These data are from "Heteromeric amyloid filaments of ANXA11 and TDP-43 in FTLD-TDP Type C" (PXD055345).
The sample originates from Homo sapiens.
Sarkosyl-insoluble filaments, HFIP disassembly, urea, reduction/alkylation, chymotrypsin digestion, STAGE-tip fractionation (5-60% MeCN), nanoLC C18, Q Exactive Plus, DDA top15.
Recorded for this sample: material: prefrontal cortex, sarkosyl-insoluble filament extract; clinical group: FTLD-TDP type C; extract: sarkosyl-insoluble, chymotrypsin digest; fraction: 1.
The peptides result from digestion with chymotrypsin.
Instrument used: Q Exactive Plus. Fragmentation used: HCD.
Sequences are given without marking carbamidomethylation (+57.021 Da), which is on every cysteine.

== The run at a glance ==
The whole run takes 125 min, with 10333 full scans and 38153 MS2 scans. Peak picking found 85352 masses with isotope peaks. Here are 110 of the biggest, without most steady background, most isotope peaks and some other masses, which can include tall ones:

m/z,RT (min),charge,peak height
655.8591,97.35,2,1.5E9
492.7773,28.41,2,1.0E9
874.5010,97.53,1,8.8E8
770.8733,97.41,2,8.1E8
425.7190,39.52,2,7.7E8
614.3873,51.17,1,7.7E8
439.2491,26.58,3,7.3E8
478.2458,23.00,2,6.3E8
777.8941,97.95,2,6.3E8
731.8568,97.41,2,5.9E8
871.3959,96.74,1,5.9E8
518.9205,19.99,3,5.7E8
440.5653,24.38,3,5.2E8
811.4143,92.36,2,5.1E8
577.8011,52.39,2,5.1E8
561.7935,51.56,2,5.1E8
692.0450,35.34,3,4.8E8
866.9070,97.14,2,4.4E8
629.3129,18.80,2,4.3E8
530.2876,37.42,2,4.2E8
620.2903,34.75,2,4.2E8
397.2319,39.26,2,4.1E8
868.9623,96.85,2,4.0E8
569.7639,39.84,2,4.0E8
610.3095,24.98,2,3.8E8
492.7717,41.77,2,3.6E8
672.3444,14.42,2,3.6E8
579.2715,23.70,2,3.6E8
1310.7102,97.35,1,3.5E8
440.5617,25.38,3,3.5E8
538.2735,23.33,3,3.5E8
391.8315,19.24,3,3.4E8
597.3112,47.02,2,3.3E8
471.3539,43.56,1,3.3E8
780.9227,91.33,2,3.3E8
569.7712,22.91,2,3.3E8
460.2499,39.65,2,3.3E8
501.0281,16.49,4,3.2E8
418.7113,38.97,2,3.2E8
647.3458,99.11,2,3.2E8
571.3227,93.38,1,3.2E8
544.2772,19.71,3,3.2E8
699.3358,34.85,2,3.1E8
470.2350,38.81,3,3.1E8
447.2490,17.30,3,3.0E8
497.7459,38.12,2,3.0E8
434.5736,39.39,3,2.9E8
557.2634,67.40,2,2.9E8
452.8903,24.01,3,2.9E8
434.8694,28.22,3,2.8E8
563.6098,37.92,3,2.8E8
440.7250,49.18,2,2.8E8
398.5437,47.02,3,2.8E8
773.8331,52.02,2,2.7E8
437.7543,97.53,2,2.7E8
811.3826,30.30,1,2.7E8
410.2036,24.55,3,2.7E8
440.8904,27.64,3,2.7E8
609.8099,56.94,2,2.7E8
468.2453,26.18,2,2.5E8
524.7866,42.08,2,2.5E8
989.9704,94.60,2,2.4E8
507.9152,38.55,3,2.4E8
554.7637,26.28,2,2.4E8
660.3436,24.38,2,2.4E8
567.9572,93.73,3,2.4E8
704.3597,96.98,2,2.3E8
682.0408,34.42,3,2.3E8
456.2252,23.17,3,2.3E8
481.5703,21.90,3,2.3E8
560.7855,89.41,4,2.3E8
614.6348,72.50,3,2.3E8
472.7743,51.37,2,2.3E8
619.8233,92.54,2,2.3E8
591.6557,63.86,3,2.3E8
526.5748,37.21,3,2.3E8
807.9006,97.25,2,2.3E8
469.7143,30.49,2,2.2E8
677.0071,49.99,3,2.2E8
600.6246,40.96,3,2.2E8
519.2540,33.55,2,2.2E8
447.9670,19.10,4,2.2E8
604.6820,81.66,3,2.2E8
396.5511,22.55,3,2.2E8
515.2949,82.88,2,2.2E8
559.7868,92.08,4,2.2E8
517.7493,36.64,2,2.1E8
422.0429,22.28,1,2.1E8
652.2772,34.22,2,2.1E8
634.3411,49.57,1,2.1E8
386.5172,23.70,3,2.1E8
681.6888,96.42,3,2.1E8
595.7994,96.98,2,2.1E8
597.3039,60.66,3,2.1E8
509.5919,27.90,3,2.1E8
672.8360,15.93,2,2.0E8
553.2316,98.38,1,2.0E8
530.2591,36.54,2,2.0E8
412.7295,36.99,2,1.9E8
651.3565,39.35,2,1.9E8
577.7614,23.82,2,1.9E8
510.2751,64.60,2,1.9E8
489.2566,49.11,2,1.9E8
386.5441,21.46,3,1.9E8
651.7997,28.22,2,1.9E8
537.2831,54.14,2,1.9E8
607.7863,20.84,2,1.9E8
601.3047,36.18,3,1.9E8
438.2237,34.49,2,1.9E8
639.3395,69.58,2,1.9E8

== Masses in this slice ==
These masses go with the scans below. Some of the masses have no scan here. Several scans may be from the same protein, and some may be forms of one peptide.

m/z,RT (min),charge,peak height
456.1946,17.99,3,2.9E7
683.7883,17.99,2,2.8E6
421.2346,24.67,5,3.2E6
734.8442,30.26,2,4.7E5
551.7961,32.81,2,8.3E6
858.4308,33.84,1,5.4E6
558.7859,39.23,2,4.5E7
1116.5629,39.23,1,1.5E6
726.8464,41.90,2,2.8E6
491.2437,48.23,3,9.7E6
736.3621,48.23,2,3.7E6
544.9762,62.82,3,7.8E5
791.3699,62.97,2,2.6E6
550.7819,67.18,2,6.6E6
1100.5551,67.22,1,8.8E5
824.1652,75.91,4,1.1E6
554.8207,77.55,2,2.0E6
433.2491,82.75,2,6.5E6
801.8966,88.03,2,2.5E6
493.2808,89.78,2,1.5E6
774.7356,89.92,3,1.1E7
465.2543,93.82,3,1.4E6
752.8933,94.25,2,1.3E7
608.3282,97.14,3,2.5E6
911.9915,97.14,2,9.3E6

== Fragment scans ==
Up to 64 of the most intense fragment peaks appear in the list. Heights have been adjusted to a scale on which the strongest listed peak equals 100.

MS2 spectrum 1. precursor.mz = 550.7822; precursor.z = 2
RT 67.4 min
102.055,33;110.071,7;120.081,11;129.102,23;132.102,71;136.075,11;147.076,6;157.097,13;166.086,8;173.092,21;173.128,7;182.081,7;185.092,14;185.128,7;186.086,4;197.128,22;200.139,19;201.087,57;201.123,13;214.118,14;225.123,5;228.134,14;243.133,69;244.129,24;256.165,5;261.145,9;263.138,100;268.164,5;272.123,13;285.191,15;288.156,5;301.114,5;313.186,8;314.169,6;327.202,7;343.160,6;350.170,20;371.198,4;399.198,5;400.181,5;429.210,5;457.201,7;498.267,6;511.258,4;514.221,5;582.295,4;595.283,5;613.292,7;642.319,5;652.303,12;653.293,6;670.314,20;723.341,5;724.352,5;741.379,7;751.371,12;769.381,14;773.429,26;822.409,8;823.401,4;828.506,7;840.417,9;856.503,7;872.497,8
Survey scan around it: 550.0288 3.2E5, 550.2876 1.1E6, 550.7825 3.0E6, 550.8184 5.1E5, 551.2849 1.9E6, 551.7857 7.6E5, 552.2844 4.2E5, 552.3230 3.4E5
Peak annotations:
102.055  imm. E
129.102  a2
132.102  y1
157.097  b2
214.118  b3
228.134  internal GVA
243.133  y2-18
261.145  y2
272.123  internal DGV
285.191  a4
301.114  internal GQD
313.186  b4
314.169  y3-18
343.160  internal DGVA
400.181  internal VGQD
498.267  b6
595.283  b7-18
613.292  b7
642.319  a8
652.303  b8-18
653.293  b8-17
670.314  b8
751.371  b9-18
769.381  b9
822.409  b10-18
840.417  b10
Candidate: VGGVGQDGVAEL
Confidence: 0.99
Protein: Immunoglobulin superfamily member 8 (IGSF8, Q969P0)

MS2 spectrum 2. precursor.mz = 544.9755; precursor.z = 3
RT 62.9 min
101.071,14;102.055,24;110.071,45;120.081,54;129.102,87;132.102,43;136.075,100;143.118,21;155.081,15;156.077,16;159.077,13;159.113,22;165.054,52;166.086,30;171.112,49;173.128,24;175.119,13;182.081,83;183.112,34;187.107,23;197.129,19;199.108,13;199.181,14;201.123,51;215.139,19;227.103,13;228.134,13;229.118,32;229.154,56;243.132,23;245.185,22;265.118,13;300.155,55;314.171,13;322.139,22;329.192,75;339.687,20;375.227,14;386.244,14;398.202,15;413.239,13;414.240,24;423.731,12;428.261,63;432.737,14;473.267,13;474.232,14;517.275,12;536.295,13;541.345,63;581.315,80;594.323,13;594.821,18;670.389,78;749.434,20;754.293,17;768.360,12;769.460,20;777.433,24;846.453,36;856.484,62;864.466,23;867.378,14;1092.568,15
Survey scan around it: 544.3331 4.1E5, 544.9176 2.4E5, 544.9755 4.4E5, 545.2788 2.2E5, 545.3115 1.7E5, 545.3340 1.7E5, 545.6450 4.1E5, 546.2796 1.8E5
Peak annotations:
102.055  imm. E
129.102  a2
175.119  y1
329.192  y3
339.687  b8^2
423.731  b10-18^2
428.261  y4
432.737  b10^2
473.267  b11-18^2
541.345  y5
581.315  b7
594.821  b13-17^2
670.389  y6
769.460  y7
777.433  b9
846.453  b10-18
856.484  y8
864.466  b10
1092.568  b12
Candidate: GVRPGGGPVSVELVGPR
Confidence: 0.99
Protein: Immunoglobulin superfamily member 8 (IGSF8, Q969P0)

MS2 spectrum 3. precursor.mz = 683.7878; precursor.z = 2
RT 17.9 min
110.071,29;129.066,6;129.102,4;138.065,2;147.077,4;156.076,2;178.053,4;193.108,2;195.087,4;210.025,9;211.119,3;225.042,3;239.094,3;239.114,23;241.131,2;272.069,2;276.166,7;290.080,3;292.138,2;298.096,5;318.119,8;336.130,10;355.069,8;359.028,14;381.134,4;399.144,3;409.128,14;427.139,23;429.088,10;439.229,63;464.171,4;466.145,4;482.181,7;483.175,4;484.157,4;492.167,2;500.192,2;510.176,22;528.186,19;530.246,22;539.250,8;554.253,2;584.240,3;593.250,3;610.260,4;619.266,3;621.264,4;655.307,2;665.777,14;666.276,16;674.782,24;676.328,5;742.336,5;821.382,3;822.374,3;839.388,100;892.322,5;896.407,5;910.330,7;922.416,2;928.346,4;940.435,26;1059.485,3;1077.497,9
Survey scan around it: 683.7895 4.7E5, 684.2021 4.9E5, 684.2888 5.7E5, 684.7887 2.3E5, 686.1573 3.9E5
Peak annotations:
110.071  imm. H
211.119  internal HT-28
239.114  internal HT
272.069  b2-18
290.080  b2
298.096  internal CH
399.144  a3
409.128  b3-18
427.139  b3
439.229  y3
500.192  a4
510.176  b4-18
528.186  b4
530.246  y9-18^2
539.250  y9^2
554.253  y4
584.240  b10-18^2
593.250  b10^2
610.260  y10-18^2
619.266  y10^2
655.307  y5
674.782  prec-18^2
742.336  y6
821.382  y7-18
839.388  y7
910.330  b8-18
922.416  y8-18
928.346  b8
940.435  y8
1059.485  y9-18
1077.497  y9
Candidate: ECHTPSTDTRY
Confidence: 0.99
Protein: Immunoglobulin superfamily member 8 (IGSF8, Q969P0)

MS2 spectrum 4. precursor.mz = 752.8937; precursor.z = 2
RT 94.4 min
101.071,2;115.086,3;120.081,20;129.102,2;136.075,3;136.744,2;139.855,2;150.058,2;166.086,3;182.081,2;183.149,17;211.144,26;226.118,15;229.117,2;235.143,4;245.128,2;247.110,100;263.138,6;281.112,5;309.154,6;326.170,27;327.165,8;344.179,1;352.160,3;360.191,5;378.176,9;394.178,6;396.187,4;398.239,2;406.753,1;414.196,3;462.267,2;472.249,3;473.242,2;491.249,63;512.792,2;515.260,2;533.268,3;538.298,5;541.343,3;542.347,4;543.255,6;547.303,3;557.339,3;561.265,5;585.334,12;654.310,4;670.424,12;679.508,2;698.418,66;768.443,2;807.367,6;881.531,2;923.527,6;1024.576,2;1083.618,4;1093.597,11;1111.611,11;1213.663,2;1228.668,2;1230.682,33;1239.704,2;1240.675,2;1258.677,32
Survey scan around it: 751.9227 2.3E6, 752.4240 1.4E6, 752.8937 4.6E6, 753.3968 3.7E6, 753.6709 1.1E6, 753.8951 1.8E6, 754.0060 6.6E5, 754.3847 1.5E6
Peak annotations:
101.071  imm. Q
120.081  imm. F
150.058  y1
183.149  internal LP-28
211.144  internal LP
226.118  internal PQ
245.128  internal FP
247.110  y2
309.154  internal PQT-18
327.165  internal PQT
394.178  y3
398.239  b7^2
414.196  internal PQTS
462.267  b8^2
472.249  b4
512.792  b9^2
547.303  b10-18^2
557.339  a5
561.265  internal PQTSF
585.334  b5
670.424  a6
698.418  b6
807.367  y7
923.527  b8
1024.576  b9
1083.618  a10
1093.597  b10-18
1111.611  b10
1230.682  a11
1240.675  b11-18
1258.677  b11
Candidate: RDTVLLPQTSFPM
Confidence: 0.99
Protein: Isoleucine--tRNA ligase, mitochondrial (IARS2, Q9NSE4)

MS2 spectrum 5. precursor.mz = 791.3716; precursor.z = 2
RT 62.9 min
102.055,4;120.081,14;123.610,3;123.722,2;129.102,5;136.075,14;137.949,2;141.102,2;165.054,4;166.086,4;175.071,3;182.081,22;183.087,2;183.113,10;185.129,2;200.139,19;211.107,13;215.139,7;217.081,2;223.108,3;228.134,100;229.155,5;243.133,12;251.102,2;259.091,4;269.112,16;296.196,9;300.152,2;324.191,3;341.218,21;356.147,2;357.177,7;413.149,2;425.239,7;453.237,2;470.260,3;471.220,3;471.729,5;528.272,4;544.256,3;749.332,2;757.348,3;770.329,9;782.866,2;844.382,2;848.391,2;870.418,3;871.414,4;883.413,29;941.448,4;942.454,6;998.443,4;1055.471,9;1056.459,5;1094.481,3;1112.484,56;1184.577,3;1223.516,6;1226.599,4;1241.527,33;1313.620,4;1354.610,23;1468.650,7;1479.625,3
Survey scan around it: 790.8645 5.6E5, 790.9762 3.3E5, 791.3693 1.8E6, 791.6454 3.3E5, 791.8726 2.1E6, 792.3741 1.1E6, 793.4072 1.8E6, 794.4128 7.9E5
Peak annotations:
102.055  imm. E
136.075  imm. Y
175.071  internal SS
182.081  y1
200.139  a2
211.107  b2-17
215.139  internal LE-28
217.081  internal ES
228.134  b2
243.133  internal LE
251.102  y2-18
259.091  internal EE
269.112  y2
300.152  internal LEG
324.191  b3-17
341.218  b3
356.147  y3
357.177  internal NLE
453.237  b4-17
470.260  b4
770.329  y6
782.866  prec-17^2
883.413  y7
998.443  y8
1055.471  y9
1094.481  y10-18
1112.484  y10
1223.516  y11-18
1226.599  b11
1241.527  y11
1313.620  b12
1354.610  y12
1468.650  y13
Candidate: INLEGGDIREESSY
Confidence: 0.99
Protein: Isoleucine--tRNA ligase, mitochondrial (IARS2, Q9NSE4)

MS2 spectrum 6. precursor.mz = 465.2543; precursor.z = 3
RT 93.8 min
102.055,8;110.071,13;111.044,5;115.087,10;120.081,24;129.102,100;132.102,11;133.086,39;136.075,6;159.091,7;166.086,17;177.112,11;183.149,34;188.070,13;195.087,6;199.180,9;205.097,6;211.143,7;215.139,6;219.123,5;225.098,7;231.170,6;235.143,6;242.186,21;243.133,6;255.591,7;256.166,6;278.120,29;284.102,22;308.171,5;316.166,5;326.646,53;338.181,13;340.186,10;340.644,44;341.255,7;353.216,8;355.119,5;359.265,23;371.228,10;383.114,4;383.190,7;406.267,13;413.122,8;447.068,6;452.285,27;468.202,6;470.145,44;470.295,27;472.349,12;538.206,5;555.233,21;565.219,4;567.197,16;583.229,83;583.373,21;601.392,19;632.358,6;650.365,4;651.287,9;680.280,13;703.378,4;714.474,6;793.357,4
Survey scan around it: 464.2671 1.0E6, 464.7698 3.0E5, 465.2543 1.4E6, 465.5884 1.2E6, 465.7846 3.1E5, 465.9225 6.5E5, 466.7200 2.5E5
Peak annotations:
102.055  imm. E
110.071  imm. H
132.102  y1
231.170  y2
308.171  internal HGL
340.186  internal PIE
340.644  b6^2
341.255  y3-18
353.216  internal EIK-18
355.119  internal CHG
359.265  y3
371.228  internal EIK
406.267  y7^2
413.122  b3
468.202  internal CHGL
470.145  b4
470.295  internal EIKV
472.349  y4
555.233  a5
565.219  b5-18
583.229  b5
601.392  y5
680.280  b6
714.474  y6
Candidate: DCHGLPIEIKVL
Confidence: 0.99
Protein: Isoleucine--tRNA ligase, mitochondrial (IARS2, Q9NSE4)

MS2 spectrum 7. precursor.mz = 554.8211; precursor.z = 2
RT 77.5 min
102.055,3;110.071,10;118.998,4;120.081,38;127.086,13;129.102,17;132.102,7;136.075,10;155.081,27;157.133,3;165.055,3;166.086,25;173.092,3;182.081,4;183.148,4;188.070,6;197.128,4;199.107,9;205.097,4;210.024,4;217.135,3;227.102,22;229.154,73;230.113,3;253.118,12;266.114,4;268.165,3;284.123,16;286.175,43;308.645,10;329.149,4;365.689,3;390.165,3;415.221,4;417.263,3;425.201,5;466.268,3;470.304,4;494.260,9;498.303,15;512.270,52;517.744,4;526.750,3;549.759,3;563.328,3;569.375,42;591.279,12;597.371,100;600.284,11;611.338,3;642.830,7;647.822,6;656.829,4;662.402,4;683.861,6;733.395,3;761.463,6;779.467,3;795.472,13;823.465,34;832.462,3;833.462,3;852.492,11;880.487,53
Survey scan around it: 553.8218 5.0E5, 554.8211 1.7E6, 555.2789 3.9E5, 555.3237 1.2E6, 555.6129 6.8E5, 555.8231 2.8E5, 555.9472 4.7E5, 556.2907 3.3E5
Peak annotations:
102.055  imm. E
127.086  internal GP-28
132.102  y1
155.081  internal GP
197.128  internal VP
199.107  internal PE-28
227.102  internal PE
229.154  y2
266.114  internal PEG-18
268.165  y3-18
284.123  internal PEG
286.175  y3
415.221  y4
494.260  y5-18
498.303  b4
512.270  y5
569.375  a5
597.371  b5
611.338  y6
795.472  a7
823.465  b7
852.492  a8
880.487  b8
Candidate: REVLVPEGPL
Confidence: 0.99
Protein: Immunoglobulin superfamily member 8 (IGSF8, Q969P0)

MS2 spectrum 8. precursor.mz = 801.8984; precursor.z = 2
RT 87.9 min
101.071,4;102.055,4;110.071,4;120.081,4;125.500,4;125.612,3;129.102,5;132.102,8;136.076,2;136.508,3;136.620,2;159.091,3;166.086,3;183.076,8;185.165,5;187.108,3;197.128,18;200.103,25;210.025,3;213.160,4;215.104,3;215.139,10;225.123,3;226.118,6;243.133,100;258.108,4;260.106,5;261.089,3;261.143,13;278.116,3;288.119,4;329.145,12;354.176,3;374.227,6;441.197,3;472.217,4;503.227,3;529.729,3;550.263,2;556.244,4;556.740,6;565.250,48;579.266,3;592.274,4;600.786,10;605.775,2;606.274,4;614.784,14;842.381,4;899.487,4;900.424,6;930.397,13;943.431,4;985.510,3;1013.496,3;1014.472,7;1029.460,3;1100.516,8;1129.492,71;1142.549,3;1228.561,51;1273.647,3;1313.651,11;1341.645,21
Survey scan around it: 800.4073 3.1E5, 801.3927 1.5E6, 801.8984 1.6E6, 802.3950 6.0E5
Peak annotations:
101.071  imm. Q
102.055  imm. E
132.102  y1
183.076  b2-17
185.165  internal VI-28
187.108  internal DV-28
200.103  b2
213.160  internal VI
215.104  internal DV
243.133  y2-18
258.108  internal QE
261.089  internal EM
261.143  y2
288.119  internal TAD
329.145  b3
374.227  y3
472.217  b8^2
556.244  b10-18^2
556.740  b10-17^2
565.250  b10^2
605.775  b11-18^2
606.274  b11-17^2
614.784  b11^2
842.381  b7
943.431  b8
1014.472  b9
1129.492  b10
1228.561  b11
1273.647  y11
1313.651  a12
1341.645  b12
Candidate: AQEPREMTADVIEL selected as M+1
Confidence: 0.99
Protein: Isoleucine--tRNA ligase, mitochondrial (IARS2, Q9NSE4)

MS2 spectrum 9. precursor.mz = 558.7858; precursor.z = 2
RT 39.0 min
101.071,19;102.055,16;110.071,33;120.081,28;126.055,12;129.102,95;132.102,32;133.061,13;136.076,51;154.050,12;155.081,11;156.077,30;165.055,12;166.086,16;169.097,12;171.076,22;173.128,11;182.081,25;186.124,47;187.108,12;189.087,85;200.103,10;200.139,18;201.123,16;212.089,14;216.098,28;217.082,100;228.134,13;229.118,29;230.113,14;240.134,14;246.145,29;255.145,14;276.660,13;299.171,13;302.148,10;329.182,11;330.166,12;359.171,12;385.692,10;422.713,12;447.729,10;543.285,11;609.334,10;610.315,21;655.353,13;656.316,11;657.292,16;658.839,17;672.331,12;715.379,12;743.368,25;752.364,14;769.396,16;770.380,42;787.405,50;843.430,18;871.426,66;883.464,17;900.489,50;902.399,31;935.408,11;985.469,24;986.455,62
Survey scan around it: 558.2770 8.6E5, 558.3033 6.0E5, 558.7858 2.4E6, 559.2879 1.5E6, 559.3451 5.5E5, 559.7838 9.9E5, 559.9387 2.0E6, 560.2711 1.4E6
Peak annotations:
101.071  imm. Q
102.055  imm. E
132.102  y1
189.087  a2
217.082  b2
228.134  y2-18
229.118  y2-17
246.145  y2
330.166  b3
385.692  y7-17^2
543.285  b5
672.331  b6
743.368  b7
769.396  y7-18
770.380  y7-17
787.405  y7
843.430  a8
871.426  b8
883.464  y8-17
900.489  y8
985.469  b9
Candidate: SELGREAQNL
Confidence: 0.99
Protein: Isoleucine--tRNA ligase, mitochondrial (IARS2, Q9NSE4)

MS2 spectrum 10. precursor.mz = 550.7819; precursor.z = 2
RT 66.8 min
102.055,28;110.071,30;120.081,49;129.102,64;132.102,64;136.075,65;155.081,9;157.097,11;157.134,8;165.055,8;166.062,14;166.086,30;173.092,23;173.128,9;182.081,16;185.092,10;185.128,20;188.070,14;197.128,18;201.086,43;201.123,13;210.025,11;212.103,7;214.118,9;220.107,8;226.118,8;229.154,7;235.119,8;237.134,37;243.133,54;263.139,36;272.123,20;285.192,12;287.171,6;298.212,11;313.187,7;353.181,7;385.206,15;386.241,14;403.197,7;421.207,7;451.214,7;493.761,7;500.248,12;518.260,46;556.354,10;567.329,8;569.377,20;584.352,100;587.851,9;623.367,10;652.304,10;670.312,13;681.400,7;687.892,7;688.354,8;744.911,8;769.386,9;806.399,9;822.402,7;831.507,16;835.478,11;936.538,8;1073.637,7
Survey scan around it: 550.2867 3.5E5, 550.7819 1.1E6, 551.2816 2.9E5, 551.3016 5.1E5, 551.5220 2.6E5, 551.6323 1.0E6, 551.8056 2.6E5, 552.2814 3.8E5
Same precursor as scan 1. Recurring here: that scan's b2, b3, b4, b8, b9 and y1.
Peak annotations:
102.055  imm. E
129.102  a2
132.102  y1
157.097  b2
214.118  b3
243.133  y2-18
272.123  internal DGV
285.192  a4
313.187  b4
652.304  b8-18
670.312  b8
769.386  b9
822.402  b10-18
Candidate: VGGVGQDGVAEL
Confidence: 0.99
Protein: Immunoglobulin superfamily member 8 (IGSF8, Q969P0)

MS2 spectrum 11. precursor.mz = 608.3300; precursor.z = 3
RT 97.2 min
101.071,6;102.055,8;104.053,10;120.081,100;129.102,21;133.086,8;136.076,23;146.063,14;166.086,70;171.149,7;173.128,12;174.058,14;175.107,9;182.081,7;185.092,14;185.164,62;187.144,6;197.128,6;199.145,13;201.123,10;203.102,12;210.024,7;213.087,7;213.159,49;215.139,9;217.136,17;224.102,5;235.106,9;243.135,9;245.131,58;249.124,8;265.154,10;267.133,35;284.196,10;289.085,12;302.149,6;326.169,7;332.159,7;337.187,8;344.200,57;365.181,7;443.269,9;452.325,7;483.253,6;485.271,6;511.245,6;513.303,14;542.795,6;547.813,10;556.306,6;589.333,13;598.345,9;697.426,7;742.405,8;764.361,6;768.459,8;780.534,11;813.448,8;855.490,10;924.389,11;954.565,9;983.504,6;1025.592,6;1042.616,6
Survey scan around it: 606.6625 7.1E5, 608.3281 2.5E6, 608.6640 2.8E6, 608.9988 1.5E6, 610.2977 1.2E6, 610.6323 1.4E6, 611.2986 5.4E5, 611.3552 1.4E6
Peak annotations:
102.055  imm. E
120.081  imm. F
166.086  y1
175.107  internal TT-28
185.092  internal TT-18
185.164  a2
187.144  internal TL-28
197.128  internal TL-18
203.102  internal TT
213.159  b2
215.139  internal TL
243.135  internal LE
249.124  y2-18
267.133  y2
284.196  b3
513.303  b11^2
547.813  b12-18^2
697.426  b7
768.459  b8
855.490  b9
954.565  b10
1025.592  b11
Candidate: VLAADKVASVASTLETTF
Confidence: 0.99
Protein: Isoleucine--tRNA ligase, mitochondrial (IARS2, Q9NSE4)

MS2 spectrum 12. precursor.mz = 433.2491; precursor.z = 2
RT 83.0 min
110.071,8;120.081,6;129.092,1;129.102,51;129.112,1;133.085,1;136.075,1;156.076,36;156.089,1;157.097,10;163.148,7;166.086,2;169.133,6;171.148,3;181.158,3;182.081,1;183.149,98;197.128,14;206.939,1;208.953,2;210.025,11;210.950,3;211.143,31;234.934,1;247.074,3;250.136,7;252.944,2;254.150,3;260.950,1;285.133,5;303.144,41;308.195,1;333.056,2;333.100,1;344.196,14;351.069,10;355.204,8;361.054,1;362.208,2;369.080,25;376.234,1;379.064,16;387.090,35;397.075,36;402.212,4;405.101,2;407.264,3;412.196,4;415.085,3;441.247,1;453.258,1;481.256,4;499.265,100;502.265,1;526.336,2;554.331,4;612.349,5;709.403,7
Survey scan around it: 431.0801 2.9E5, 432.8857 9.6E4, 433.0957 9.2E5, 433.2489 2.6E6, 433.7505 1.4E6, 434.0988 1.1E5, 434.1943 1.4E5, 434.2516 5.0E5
Peak annotations:
110.071  imm. H
120.081  imm. F
129.102  a2
156.076  y1
157.097  b2
169.133  internal VP-28
183.149  internal PI-28
197.128  internal VP
211.143  internal PI
250.136  y4^2
254.150  b3
285.133  y2-18
303.144  y2
308.195  internal PIP
344.196  internal PVF
355.204  y6^2
402.212  y3
407.264  internal VPIP
481.256  y4-18
499.265  y4
554.331  internal PIPVF
612.349  y5
709.403  y6
Candidate: GVPIPVFH
Confidence: 0.99
Protein: Isoleucine--tRNA ligase, mitochondrial (IARS2, Q9NSE4)

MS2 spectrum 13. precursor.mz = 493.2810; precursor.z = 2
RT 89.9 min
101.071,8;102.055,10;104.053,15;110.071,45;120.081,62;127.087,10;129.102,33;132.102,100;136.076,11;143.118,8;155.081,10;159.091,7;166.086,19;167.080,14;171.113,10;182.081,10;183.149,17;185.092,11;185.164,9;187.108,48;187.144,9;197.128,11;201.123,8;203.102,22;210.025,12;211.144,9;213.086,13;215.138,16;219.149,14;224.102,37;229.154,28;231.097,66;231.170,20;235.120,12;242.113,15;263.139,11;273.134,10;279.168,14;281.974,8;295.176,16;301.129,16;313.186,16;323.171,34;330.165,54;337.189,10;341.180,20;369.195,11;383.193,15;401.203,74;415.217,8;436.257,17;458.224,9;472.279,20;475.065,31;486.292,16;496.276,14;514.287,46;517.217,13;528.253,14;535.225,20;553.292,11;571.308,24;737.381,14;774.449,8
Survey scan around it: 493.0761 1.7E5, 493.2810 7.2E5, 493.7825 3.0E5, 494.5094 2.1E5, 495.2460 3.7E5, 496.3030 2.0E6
Peak annotations:
102.055  imm. E
132.102  y1
203.102  a2
213.086  b2-18
224.102  internal GPS-18
231.097  b2
231.170  y2
242.113  internal GPS
330.165  b3
341.180  internal GPSV
383.193  b4-18
401.203  b4
472.279  y5
486.292  a5
496.276  b5-18
514.287  b5
553.292  b6-18
571.308  b6
737.381  b8-18
Candidate: TEVAIGPSVL
Confidence: 0.99
Protein: Isoleucine--tRNA ligase, mitochondrial (IARS2, Q9NSE4)

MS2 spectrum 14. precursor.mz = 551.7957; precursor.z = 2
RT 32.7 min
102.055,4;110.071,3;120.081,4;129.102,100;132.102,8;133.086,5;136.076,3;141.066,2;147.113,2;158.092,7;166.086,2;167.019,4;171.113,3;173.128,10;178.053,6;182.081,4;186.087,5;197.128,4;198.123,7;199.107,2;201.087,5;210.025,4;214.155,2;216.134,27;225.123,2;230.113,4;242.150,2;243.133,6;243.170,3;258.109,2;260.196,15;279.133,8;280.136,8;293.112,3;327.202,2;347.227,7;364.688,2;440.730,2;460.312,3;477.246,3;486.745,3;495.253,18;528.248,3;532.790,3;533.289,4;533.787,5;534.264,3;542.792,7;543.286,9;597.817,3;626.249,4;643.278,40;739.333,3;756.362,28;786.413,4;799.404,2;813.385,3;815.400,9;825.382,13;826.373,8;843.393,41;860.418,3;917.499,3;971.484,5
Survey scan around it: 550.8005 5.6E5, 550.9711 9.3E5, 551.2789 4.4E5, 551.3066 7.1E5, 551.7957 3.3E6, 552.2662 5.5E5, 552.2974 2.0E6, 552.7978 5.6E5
Peak annotations:
132.102  y1
158.092  a2
186.087  b2
198.123  internal SK-18
216.134  internal SK
243.170  y2-17
260.196  y2
347.227  y3
460.312  y4
477.246  b9-18^2
528.248  b5
542.792  prec-18^2
543.286  prec-17^2
626.249  b6-17
643.278  b6
739.333  b7-17
756.362  b7
815.400  a8
825.382  b8-18
826.373  b8-17
843.393  b8
917.499  y8
971.484  b9
Candidate: NAARDDISKL
Confidence: 0.99
Protein: Isoleucine--tRNA ligase, mitochondrial (IARS2, Q9NSE4)

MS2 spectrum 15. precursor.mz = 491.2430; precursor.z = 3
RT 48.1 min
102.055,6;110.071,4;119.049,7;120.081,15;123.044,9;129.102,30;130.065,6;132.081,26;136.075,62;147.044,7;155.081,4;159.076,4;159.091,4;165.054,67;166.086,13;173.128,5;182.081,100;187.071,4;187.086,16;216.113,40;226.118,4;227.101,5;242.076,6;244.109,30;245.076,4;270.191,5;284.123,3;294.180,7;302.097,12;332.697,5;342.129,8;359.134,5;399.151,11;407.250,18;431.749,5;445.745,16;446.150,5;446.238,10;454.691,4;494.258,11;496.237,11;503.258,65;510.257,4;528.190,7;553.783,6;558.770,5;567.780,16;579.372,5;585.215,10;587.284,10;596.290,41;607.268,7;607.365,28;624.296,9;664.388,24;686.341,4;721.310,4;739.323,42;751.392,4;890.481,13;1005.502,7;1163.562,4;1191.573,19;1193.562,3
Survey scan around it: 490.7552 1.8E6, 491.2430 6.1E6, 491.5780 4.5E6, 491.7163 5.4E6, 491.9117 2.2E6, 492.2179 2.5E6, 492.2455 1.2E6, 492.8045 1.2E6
Peak annotations:
102.055  imm. E
110.071  imm. H
136.075  imm. Y
155.081  internal GP
159.076  internal EG-28
182.081  y1
187.071  internal EG
227.101  internal PE
245.076  internal ED
270.191  b2
284.123  internal GPE
302.097  internal DEG
332.697  b6^2
342.129  internal PED
399.151  internal GPED
407.250  b3
445.745  b8^2
503.258  b9^2
528.190  internal PEDEG
558.770  b10-18^2
567.780  b10^2
579.372  a5
587.284  b11-18^2
596.290  b11^2
607.365  b5
664.388  b6
890.481  b8
1005.502  b9
1191.573  b11
Candidate: RLHSLGPEDEGVY
Confidence: 0.99
Protein: Immunoglobulin superfamily member 8 (IGSF8, Q969P0)
Looks chimeric with: GWDQSDKF/2 at m/z 491.72, with y1 166.086, b2 244.109, y2 294.180, b3 359.134, y4 496.237, y5 624.296, y6 739.323

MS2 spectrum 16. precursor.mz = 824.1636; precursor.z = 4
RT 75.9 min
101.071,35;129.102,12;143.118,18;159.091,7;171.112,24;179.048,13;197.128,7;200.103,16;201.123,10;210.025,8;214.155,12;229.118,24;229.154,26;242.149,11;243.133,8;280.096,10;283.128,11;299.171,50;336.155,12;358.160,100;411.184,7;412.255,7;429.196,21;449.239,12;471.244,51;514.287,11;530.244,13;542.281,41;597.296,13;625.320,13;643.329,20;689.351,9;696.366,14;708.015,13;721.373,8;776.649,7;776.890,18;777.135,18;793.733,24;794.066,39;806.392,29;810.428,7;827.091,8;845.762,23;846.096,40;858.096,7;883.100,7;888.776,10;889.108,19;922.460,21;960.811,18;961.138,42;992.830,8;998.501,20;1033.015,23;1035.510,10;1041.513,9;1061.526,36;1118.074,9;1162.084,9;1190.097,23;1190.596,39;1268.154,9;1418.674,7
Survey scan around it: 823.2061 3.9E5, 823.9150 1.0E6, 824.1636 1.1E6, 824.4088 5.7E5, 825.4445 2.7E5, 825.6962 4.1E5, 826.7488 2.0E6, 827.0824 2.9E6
Peak annotations:
101.071  imm. Q
143.118  a2
171.112  b2
283.128  y2
299.171  b3
412.255  b4
597.296  y5
696.366  y6
708.015  y19^3
793.733  y22^3
794.066  y22^3 isotope
845.762  y24^3
846.096  y24^3 isotope
888.776  y25^3
889.108  y25^3 isotope
922.460  y26^3
998.501  y28^3
1033.015  y18^2
1061.526  y19^2
1118.074  y20^2
1190.097  y22^2
1190.596  y22^2 isotope
Candidate: VAQLDTEGVGSLGPGYEGRHIAMEKVASRTY selected as M+2
Confidence: 0.90
Protein: Immunoglobulin superfamily member 8 (IGSF8, Q969P0)

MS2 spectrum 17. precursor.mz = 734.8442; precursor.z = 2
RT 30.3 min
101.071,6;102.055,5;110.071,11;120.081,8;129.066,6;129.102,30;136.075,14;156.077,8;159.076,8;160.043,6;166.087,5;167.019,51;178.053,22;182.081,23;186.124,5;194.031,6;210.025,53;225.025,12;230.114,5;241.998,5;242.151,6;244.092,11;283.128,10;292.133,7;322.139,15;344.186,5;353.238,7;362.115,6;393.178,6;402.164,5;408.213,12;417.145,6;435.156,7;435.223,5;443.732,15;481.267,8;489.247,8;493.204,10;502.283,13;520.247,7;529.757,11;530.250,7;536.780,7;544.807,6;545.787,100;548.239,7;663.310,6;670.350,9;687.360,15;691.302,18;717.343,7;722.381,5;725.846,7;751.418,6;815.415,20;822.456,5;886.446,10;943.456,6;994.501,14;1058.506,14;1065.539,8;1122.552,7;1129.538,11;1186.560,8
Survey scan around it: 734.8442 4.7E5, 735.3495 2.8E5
Peak annotations:
101.071  imm. Q
136.075  imm. Y
182.081  y1
230.114  internal AGT
244.092  internal AGD
283.128  y2
322.139  y3-18
344.186  b7^2
393.178  y4-18
408.213  b8^2
435.223  b9-17^2
443.732  b9^2
502.283  b4
529.757  b11^2
687.360  b7
725.846  prec-18^2
751.418  b8-64
815.415  b8
822.456  b9-64
886.446  b9
994.501  b11-64
1058.506  b11
1065.539  b12-64
1129.538  b12
1186.560  b13
Candidate: RM(+15.99)VVGGAQAGDAGTY
Confidence: 0.99
Protein: Immunoglobulin superfamily member 8 (IGSF8, Q969P0)

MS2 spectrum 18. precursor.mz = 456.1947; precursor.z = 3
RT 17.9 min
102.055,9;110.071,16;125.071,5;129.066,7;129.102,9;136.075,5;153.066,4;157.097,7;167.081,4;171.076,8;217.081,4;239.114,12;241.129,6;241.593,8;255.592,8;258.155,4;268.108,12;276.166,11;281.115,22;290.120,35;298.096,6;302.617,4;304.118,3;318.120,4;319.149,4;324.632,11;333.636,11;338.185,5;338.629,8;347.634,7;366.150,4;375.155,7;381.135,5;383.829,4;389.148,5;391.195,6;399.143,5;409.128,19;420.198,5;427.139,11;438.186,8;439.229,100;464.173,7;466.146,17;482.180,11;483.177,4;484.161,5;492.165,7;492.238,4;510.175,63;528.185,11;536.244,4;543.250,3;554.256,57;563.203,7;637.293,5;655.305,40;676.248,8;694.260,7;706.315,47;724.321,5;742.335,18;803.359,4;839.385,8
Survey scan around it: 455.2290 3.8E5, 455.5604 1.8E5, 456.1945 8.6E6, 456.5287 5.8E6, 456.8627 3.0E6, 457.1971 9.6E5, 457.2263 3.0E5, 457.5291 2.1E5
The same neutral mass as scan 3, at another charge and at about the same time. Shared peaks include scan 3's b3, b4, y3, y4, y5, y6 and y7.
Peak annotations:
102.055  a1
110.071  imm. H
136.075  imm. Y
217.081  internal TD
239.114  internal HT
255.592  b4-18^2
258.155  internal TR
298.096  internal CH
304.118  b5-18^2
319.149  y5-18^2
338.185  y2
347.634  b6-18^2
399.143  a3
409.128  b3-18
420.198  y7^2
427.139  b3
439.229  y3
510.175  b4-18
528.185  b4
536.244  y4-18
554.256  y4
637.293  y5-18
655.305  y5
694.260  b6-18
724.321  y6-18
742.335  y6
839.385  y7
Candidate: ECHTPSTDTRY
Confidence: 0.99
Protein: Immunoglobulin superfamily member 8 (IGSF8, Q969P0)

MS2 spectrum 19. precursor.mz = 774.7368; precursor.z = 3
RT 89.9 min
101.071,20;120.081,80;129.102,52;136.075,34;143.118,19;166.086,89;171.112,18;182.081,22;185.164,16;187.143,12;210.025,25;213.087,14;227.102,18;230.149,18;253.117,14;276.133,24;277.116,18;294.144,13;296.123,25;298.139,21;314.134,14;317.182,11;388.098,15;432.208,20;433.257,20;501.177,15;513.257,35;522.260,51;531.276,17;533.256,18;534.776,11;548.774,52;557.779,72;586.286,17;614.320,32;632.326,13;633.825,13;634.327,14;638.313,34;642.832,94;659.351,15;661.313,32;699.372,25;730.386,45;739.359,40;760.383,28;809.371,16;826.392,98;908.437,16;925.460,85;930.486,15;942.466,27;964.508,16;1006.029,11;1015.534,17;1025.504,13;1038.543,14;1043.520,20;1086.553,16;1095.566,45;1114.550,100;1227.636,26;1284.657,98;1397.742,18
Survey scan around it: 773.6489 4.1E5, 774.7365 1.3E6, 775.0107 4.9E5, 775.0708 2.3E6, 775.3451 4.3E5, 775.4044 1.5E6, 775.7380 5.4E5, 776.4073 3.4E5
Peak annotations:
101.071  imm. Q
120.081  imm. F
136.075  imm. Y
143.118  internal LG-28
166.086  y1
171.112  internal LG
213.087  internal PD
227.102  internal PE
230.149  internal TK
276.133  y2-18
277.116  y2-17
294.144  y2
296.123  internal PDT-18
298.139  internal PEA
314.134  internal PDT
317.182  internal STK
432.208  internal STKD
433.257  b3
513.257  b9-18^2
522.260  b9^2
548.774  b10-18^2
557.779  b10^2
614.320  b11^2
633.825  b12-18^2
634.327  b12-18^2 isotope
638.313  y5
642.832  b12^2
659.351  b5
699.372  b13^2
730.386  b6
739.359  y6
809.371  y7-17
826.392  y7
908.437  y8-17
925.460  y8
942.466  b8
964.508  b18^2
1006.029  b19-18^2
1025.504  b9-18
1038.543  y9
1043.520  b9
1086.553  a10
1095.566  y10
1114.550  b10
1227.636  b11
1284.657  b12
1397.742  b13
Candidate: LYRPEAPDTALGIVSTKDTQF
Confidence: 0.99
Protein: Immunoglobulin superfamily member 8 (IGSF8, Q969P0)

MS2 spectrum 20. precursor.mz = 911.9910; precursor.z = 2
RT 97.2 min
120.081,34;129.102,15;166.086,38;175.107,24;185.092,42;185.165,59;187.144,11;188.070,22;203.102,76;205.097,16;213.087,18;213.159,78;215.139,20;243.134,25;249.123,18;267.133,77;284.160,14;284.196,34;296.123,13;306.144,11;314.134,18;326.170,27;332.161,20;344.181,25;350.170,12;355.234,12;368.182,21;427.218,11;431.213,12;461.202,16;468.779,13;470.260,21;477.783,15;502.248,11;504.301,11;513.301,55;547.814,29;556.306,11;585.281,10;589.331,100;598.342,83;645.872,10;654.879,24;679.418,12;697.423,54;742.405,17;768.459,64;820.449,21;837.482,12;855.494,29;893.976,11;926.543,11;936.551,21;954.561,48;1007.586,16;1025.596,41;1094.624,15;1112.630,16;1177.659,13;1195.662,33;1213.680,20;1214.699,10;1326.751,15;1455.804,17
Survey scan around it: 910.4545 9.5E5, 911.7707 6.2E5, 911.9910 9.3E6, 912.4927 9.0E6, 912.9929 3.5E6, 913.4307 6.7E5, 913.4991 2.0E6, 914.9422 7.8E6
The same neutral mass as scan 11, in a different charge state and at about the same time. The peaks in common include that scan's b7, b8, b9, b10, b11, b11^2, y1 and y2.
Peak annotations:
120.081  imm. F
166.086  y1
175.107  internal TT-28
185.092  internal TT-18
185.165  a2
187.144  internal TL-28
203.102  internal TT
213.159  b2
215.139  internal TL
243.134  internal LE
249.123  y2-18
267.133  y2
284.196  b3
326.170  internal TLE-18
344.181  internal TLE
350.170  y3-18
355.234  b4
368.182  y3
431.213  internal STLE
468.779  b10-18^2
470.260  b5
477.783  b10^2
504.301  b11-18^2
513.301  b11^2
547.814  b12-18^2
598.342  b13-18^2
654.879  b14-18^2
679.418  b7-18
697.423  b7
768.459  b8
820.449  b17-18^2
837.482  b9-18
855.494  b9
936.551  b10-18
954.561  b10
1007.586  b11-18
1025.596  b11
1094.624  b12-18
1112.630  b12
1195.662  b13-18
1213.680  b13
1326.751  b14
1455.804  b15
Candidate: VLAADKVASVASTLETTF
Confidence: 0.99
Protein: Isoleucine--tRNA ligase, mitochondrial (IARS2, Q9NSE4)

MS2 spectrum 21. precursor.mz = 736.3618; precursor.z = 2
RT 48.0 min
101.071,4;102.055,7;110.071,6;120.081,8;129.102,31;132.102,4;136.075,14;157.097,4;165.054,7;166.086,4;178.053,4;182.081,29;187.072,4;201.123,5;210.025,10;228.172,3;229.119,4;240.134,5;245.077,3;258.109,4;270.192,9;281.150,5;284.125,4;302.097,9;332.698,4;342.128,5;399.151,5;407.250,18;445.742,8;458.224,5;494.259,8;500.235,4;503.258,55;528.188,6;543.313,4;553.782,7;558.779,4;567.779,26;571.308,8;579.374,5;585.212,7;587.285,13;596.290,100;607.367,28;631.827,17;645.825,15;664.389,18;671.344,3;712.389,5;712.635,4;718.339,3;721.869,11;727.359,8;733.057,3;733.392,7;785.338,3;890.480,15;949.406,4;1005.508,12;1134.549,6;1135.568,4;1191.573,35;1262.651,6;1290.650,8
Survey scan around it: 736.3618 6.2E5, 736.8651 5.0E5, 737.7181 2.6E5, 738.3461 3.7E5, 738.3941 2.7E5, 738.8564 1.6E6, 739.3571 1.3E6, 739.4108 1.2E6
The same neutral mass as scan 15, in a different charge state and at about the same time. Shared peaks include that scan's b8, b8^2, b9, b9^2, b10^2, b11, b11^2 and y1.
Peak annotations:
102.055  imm. E
110.071  imm. H
129.102  internal GV-28
136.075  imm. Y
157.097  internal GV
182.081  y1
187.072  internal EG
201.123  internal SL
245.077  internal ED
270.192  b2
281.150  y2
284.125  internal GPE
302.097  internal DEG
332.698  b6^2
342.128  internal PED
399.151  internal GPED
407.250  b3
445.742  b8^2
494.259  b9-18^2
503.258  b9^2
528.188  internal PEDEG
558.779  b10-18^2
567.779  b10^2
579.374  a5
587.285  b11-18^2
596.290  b11^2
607.367  b5
645.825  b12^2
664.389  b6
727.359  prec-18^2
890.480  b8
1005.508  b9
1134.549  b10
1191.573  b11
1262.651  a12
1290.650  b12
Candidate: RLHSLGPEDEGVY
Confidence: 0.99
Protein: Immunoglobulin superfamily member 8 (IGSF8, Q969P0)

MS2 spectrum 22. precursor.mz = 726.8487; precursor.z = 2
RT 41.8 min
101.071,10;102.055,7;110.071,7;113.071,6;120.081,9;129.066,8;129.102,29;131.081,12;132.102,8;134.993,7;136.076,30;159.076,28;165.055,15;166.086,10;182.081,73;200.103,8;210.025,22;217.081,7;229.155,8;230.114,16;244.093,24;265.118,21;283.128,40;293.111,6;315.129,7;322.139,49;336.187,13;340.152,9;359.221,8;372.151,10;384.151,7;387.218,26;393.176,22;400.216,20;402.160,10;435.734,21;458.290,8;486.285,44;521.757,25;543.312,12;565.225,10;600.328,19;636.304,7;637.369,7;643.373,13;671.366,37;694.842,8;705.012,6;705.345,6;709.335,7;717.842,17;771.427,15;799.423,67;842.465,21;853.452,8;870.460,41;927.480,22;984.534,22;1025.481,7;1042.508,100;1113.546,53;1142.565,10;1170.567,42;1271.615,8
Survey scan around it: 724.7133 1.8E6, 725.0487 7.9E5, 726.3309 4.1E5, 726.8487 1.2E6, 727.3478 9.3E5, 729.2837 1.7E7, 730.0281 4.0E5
Compared with scan 17, this peptide measures about 15.99 Da lighter. Recurring here: scan 17's y1 and y2. Shifted by that mass, divided by the ion's charge: that scan's b4 to 486.285, b7 to 671.366, b7^2 to 336.187, b8 to 799.423, b8^2 to 400.216.
Peak annotations:
101.071  imm. Q
129.066  internal GA
131.081  internal GT-28
136.076  imm. Y
159.076  internal GT
182.081  y1
200.103  internal AQ
230.114  internal AGT
244.093  internal AGD
265.118  y2-18
283.128  y2
315.129  internal AGDA
322.139  y3-18
336.187  b7^2
340.152  y3
359.221  a3
372.151  internal QAGD
387.218  b3
393.176  y4-18
400.216  b8^2
435.734  b9^2
458.290  a4
486.285  b4
521.757  b11^2
543.312  b5
565.225  y6-18
600.328  b6
643.373  a7
671.366  b7
717.842  prec-18^2
771.427  a8
799.423  b8
842.465  a9
870.460  b9
927.480  b10
1025.481  b11-17
1042.508  b11
1113.546  b12
1142.565  a13
1170.567  b13
1271.615  b14
Candidate: RMVVGGAQAGDAGTY
Confidence: 0.99
Protein: Immunoglobulin superfamily member 8 (IGSF8, Q969P0)

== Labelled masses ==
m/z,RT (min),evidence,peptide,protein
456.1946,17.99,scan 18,ECHTPSTDTRY,IGSF8
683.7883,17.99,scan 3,ECHTPSTDTRY,IGSF8
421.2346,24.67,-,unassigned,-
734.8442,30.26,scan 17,RM(+15.99)VVGGAQAGDAGTY,IGSF8
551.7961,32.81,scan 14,NAARDDISKL,IARS2
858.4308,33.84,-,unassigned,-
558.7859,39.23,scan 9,SELGREAQNL,IARS2
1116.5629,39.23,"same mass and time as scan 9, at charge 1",SELGREAQNL,IARS2
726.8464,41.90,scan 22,RMVVGGAQAGDAGTY,IGSF8
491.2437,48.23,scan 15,RLHSLGPEDEGVY,IGSF8
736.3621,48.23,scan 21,RLHSLGPEDEGVY,IGSF8
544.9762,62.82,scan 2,GVRPGGGPVSVELVGPR,IGSF8
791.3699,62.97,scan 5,INLEGGDIREESSY,IARS2
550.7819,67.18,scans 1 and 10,VGGVGQDGVAEL,IGSF8
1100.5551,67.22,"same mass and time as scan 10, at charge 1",VGGVGQDGVAEL,IGSF8
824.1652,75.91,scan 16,VAQLDTEGVGSLGPGYEGRHIAMEKVASRTY selected as M+2,IGSF8
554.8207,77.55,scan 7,REVLVPEGPL,IGSF8
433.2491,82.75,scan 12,GVPIPVFH,IARS2
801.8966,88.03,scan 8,AQEPREMTADVIEL selected as M+1,IARS2
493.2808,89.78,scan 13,TEVAIGPSVL,IARS2
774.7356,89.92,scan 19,LYRPEAPDTALGIVSTKDTQF,IGSF8
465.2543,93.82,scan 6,DCHGLPIEIKVL,IARS2
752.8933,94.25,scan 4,RDTVLLPQTSFPM,IARS2
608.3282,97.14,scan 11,VLAADKVASVASTLETTF,IARS2
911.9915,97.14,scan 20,VLAADKVASVASTLETTF,IARS2

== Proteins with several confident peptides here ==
- Scans 1, 2, 3, 7, 10, 15, 16, 17, 18, 19, 21 and 22: 8 peptides of Immunoglobulin superfamily member 8 (IGSF8, Q969P0). These scans cover residues 28-37, 66-86, 126-136, 254-268, 359-389, 497-525 and 530-542 of its 613 residues.
- Scans 4, 5, 6, 8, 9, 11, 12, 13, 14 and 20: 9 peptides of Isoleucine--tRNA ligase, mitochondrial (IARS2, Q9NSE4). These scans cover residues 61-73, 154-175, 331-348, 529-536, 707-726, 943-956 and 962-975 of its 1012 residues.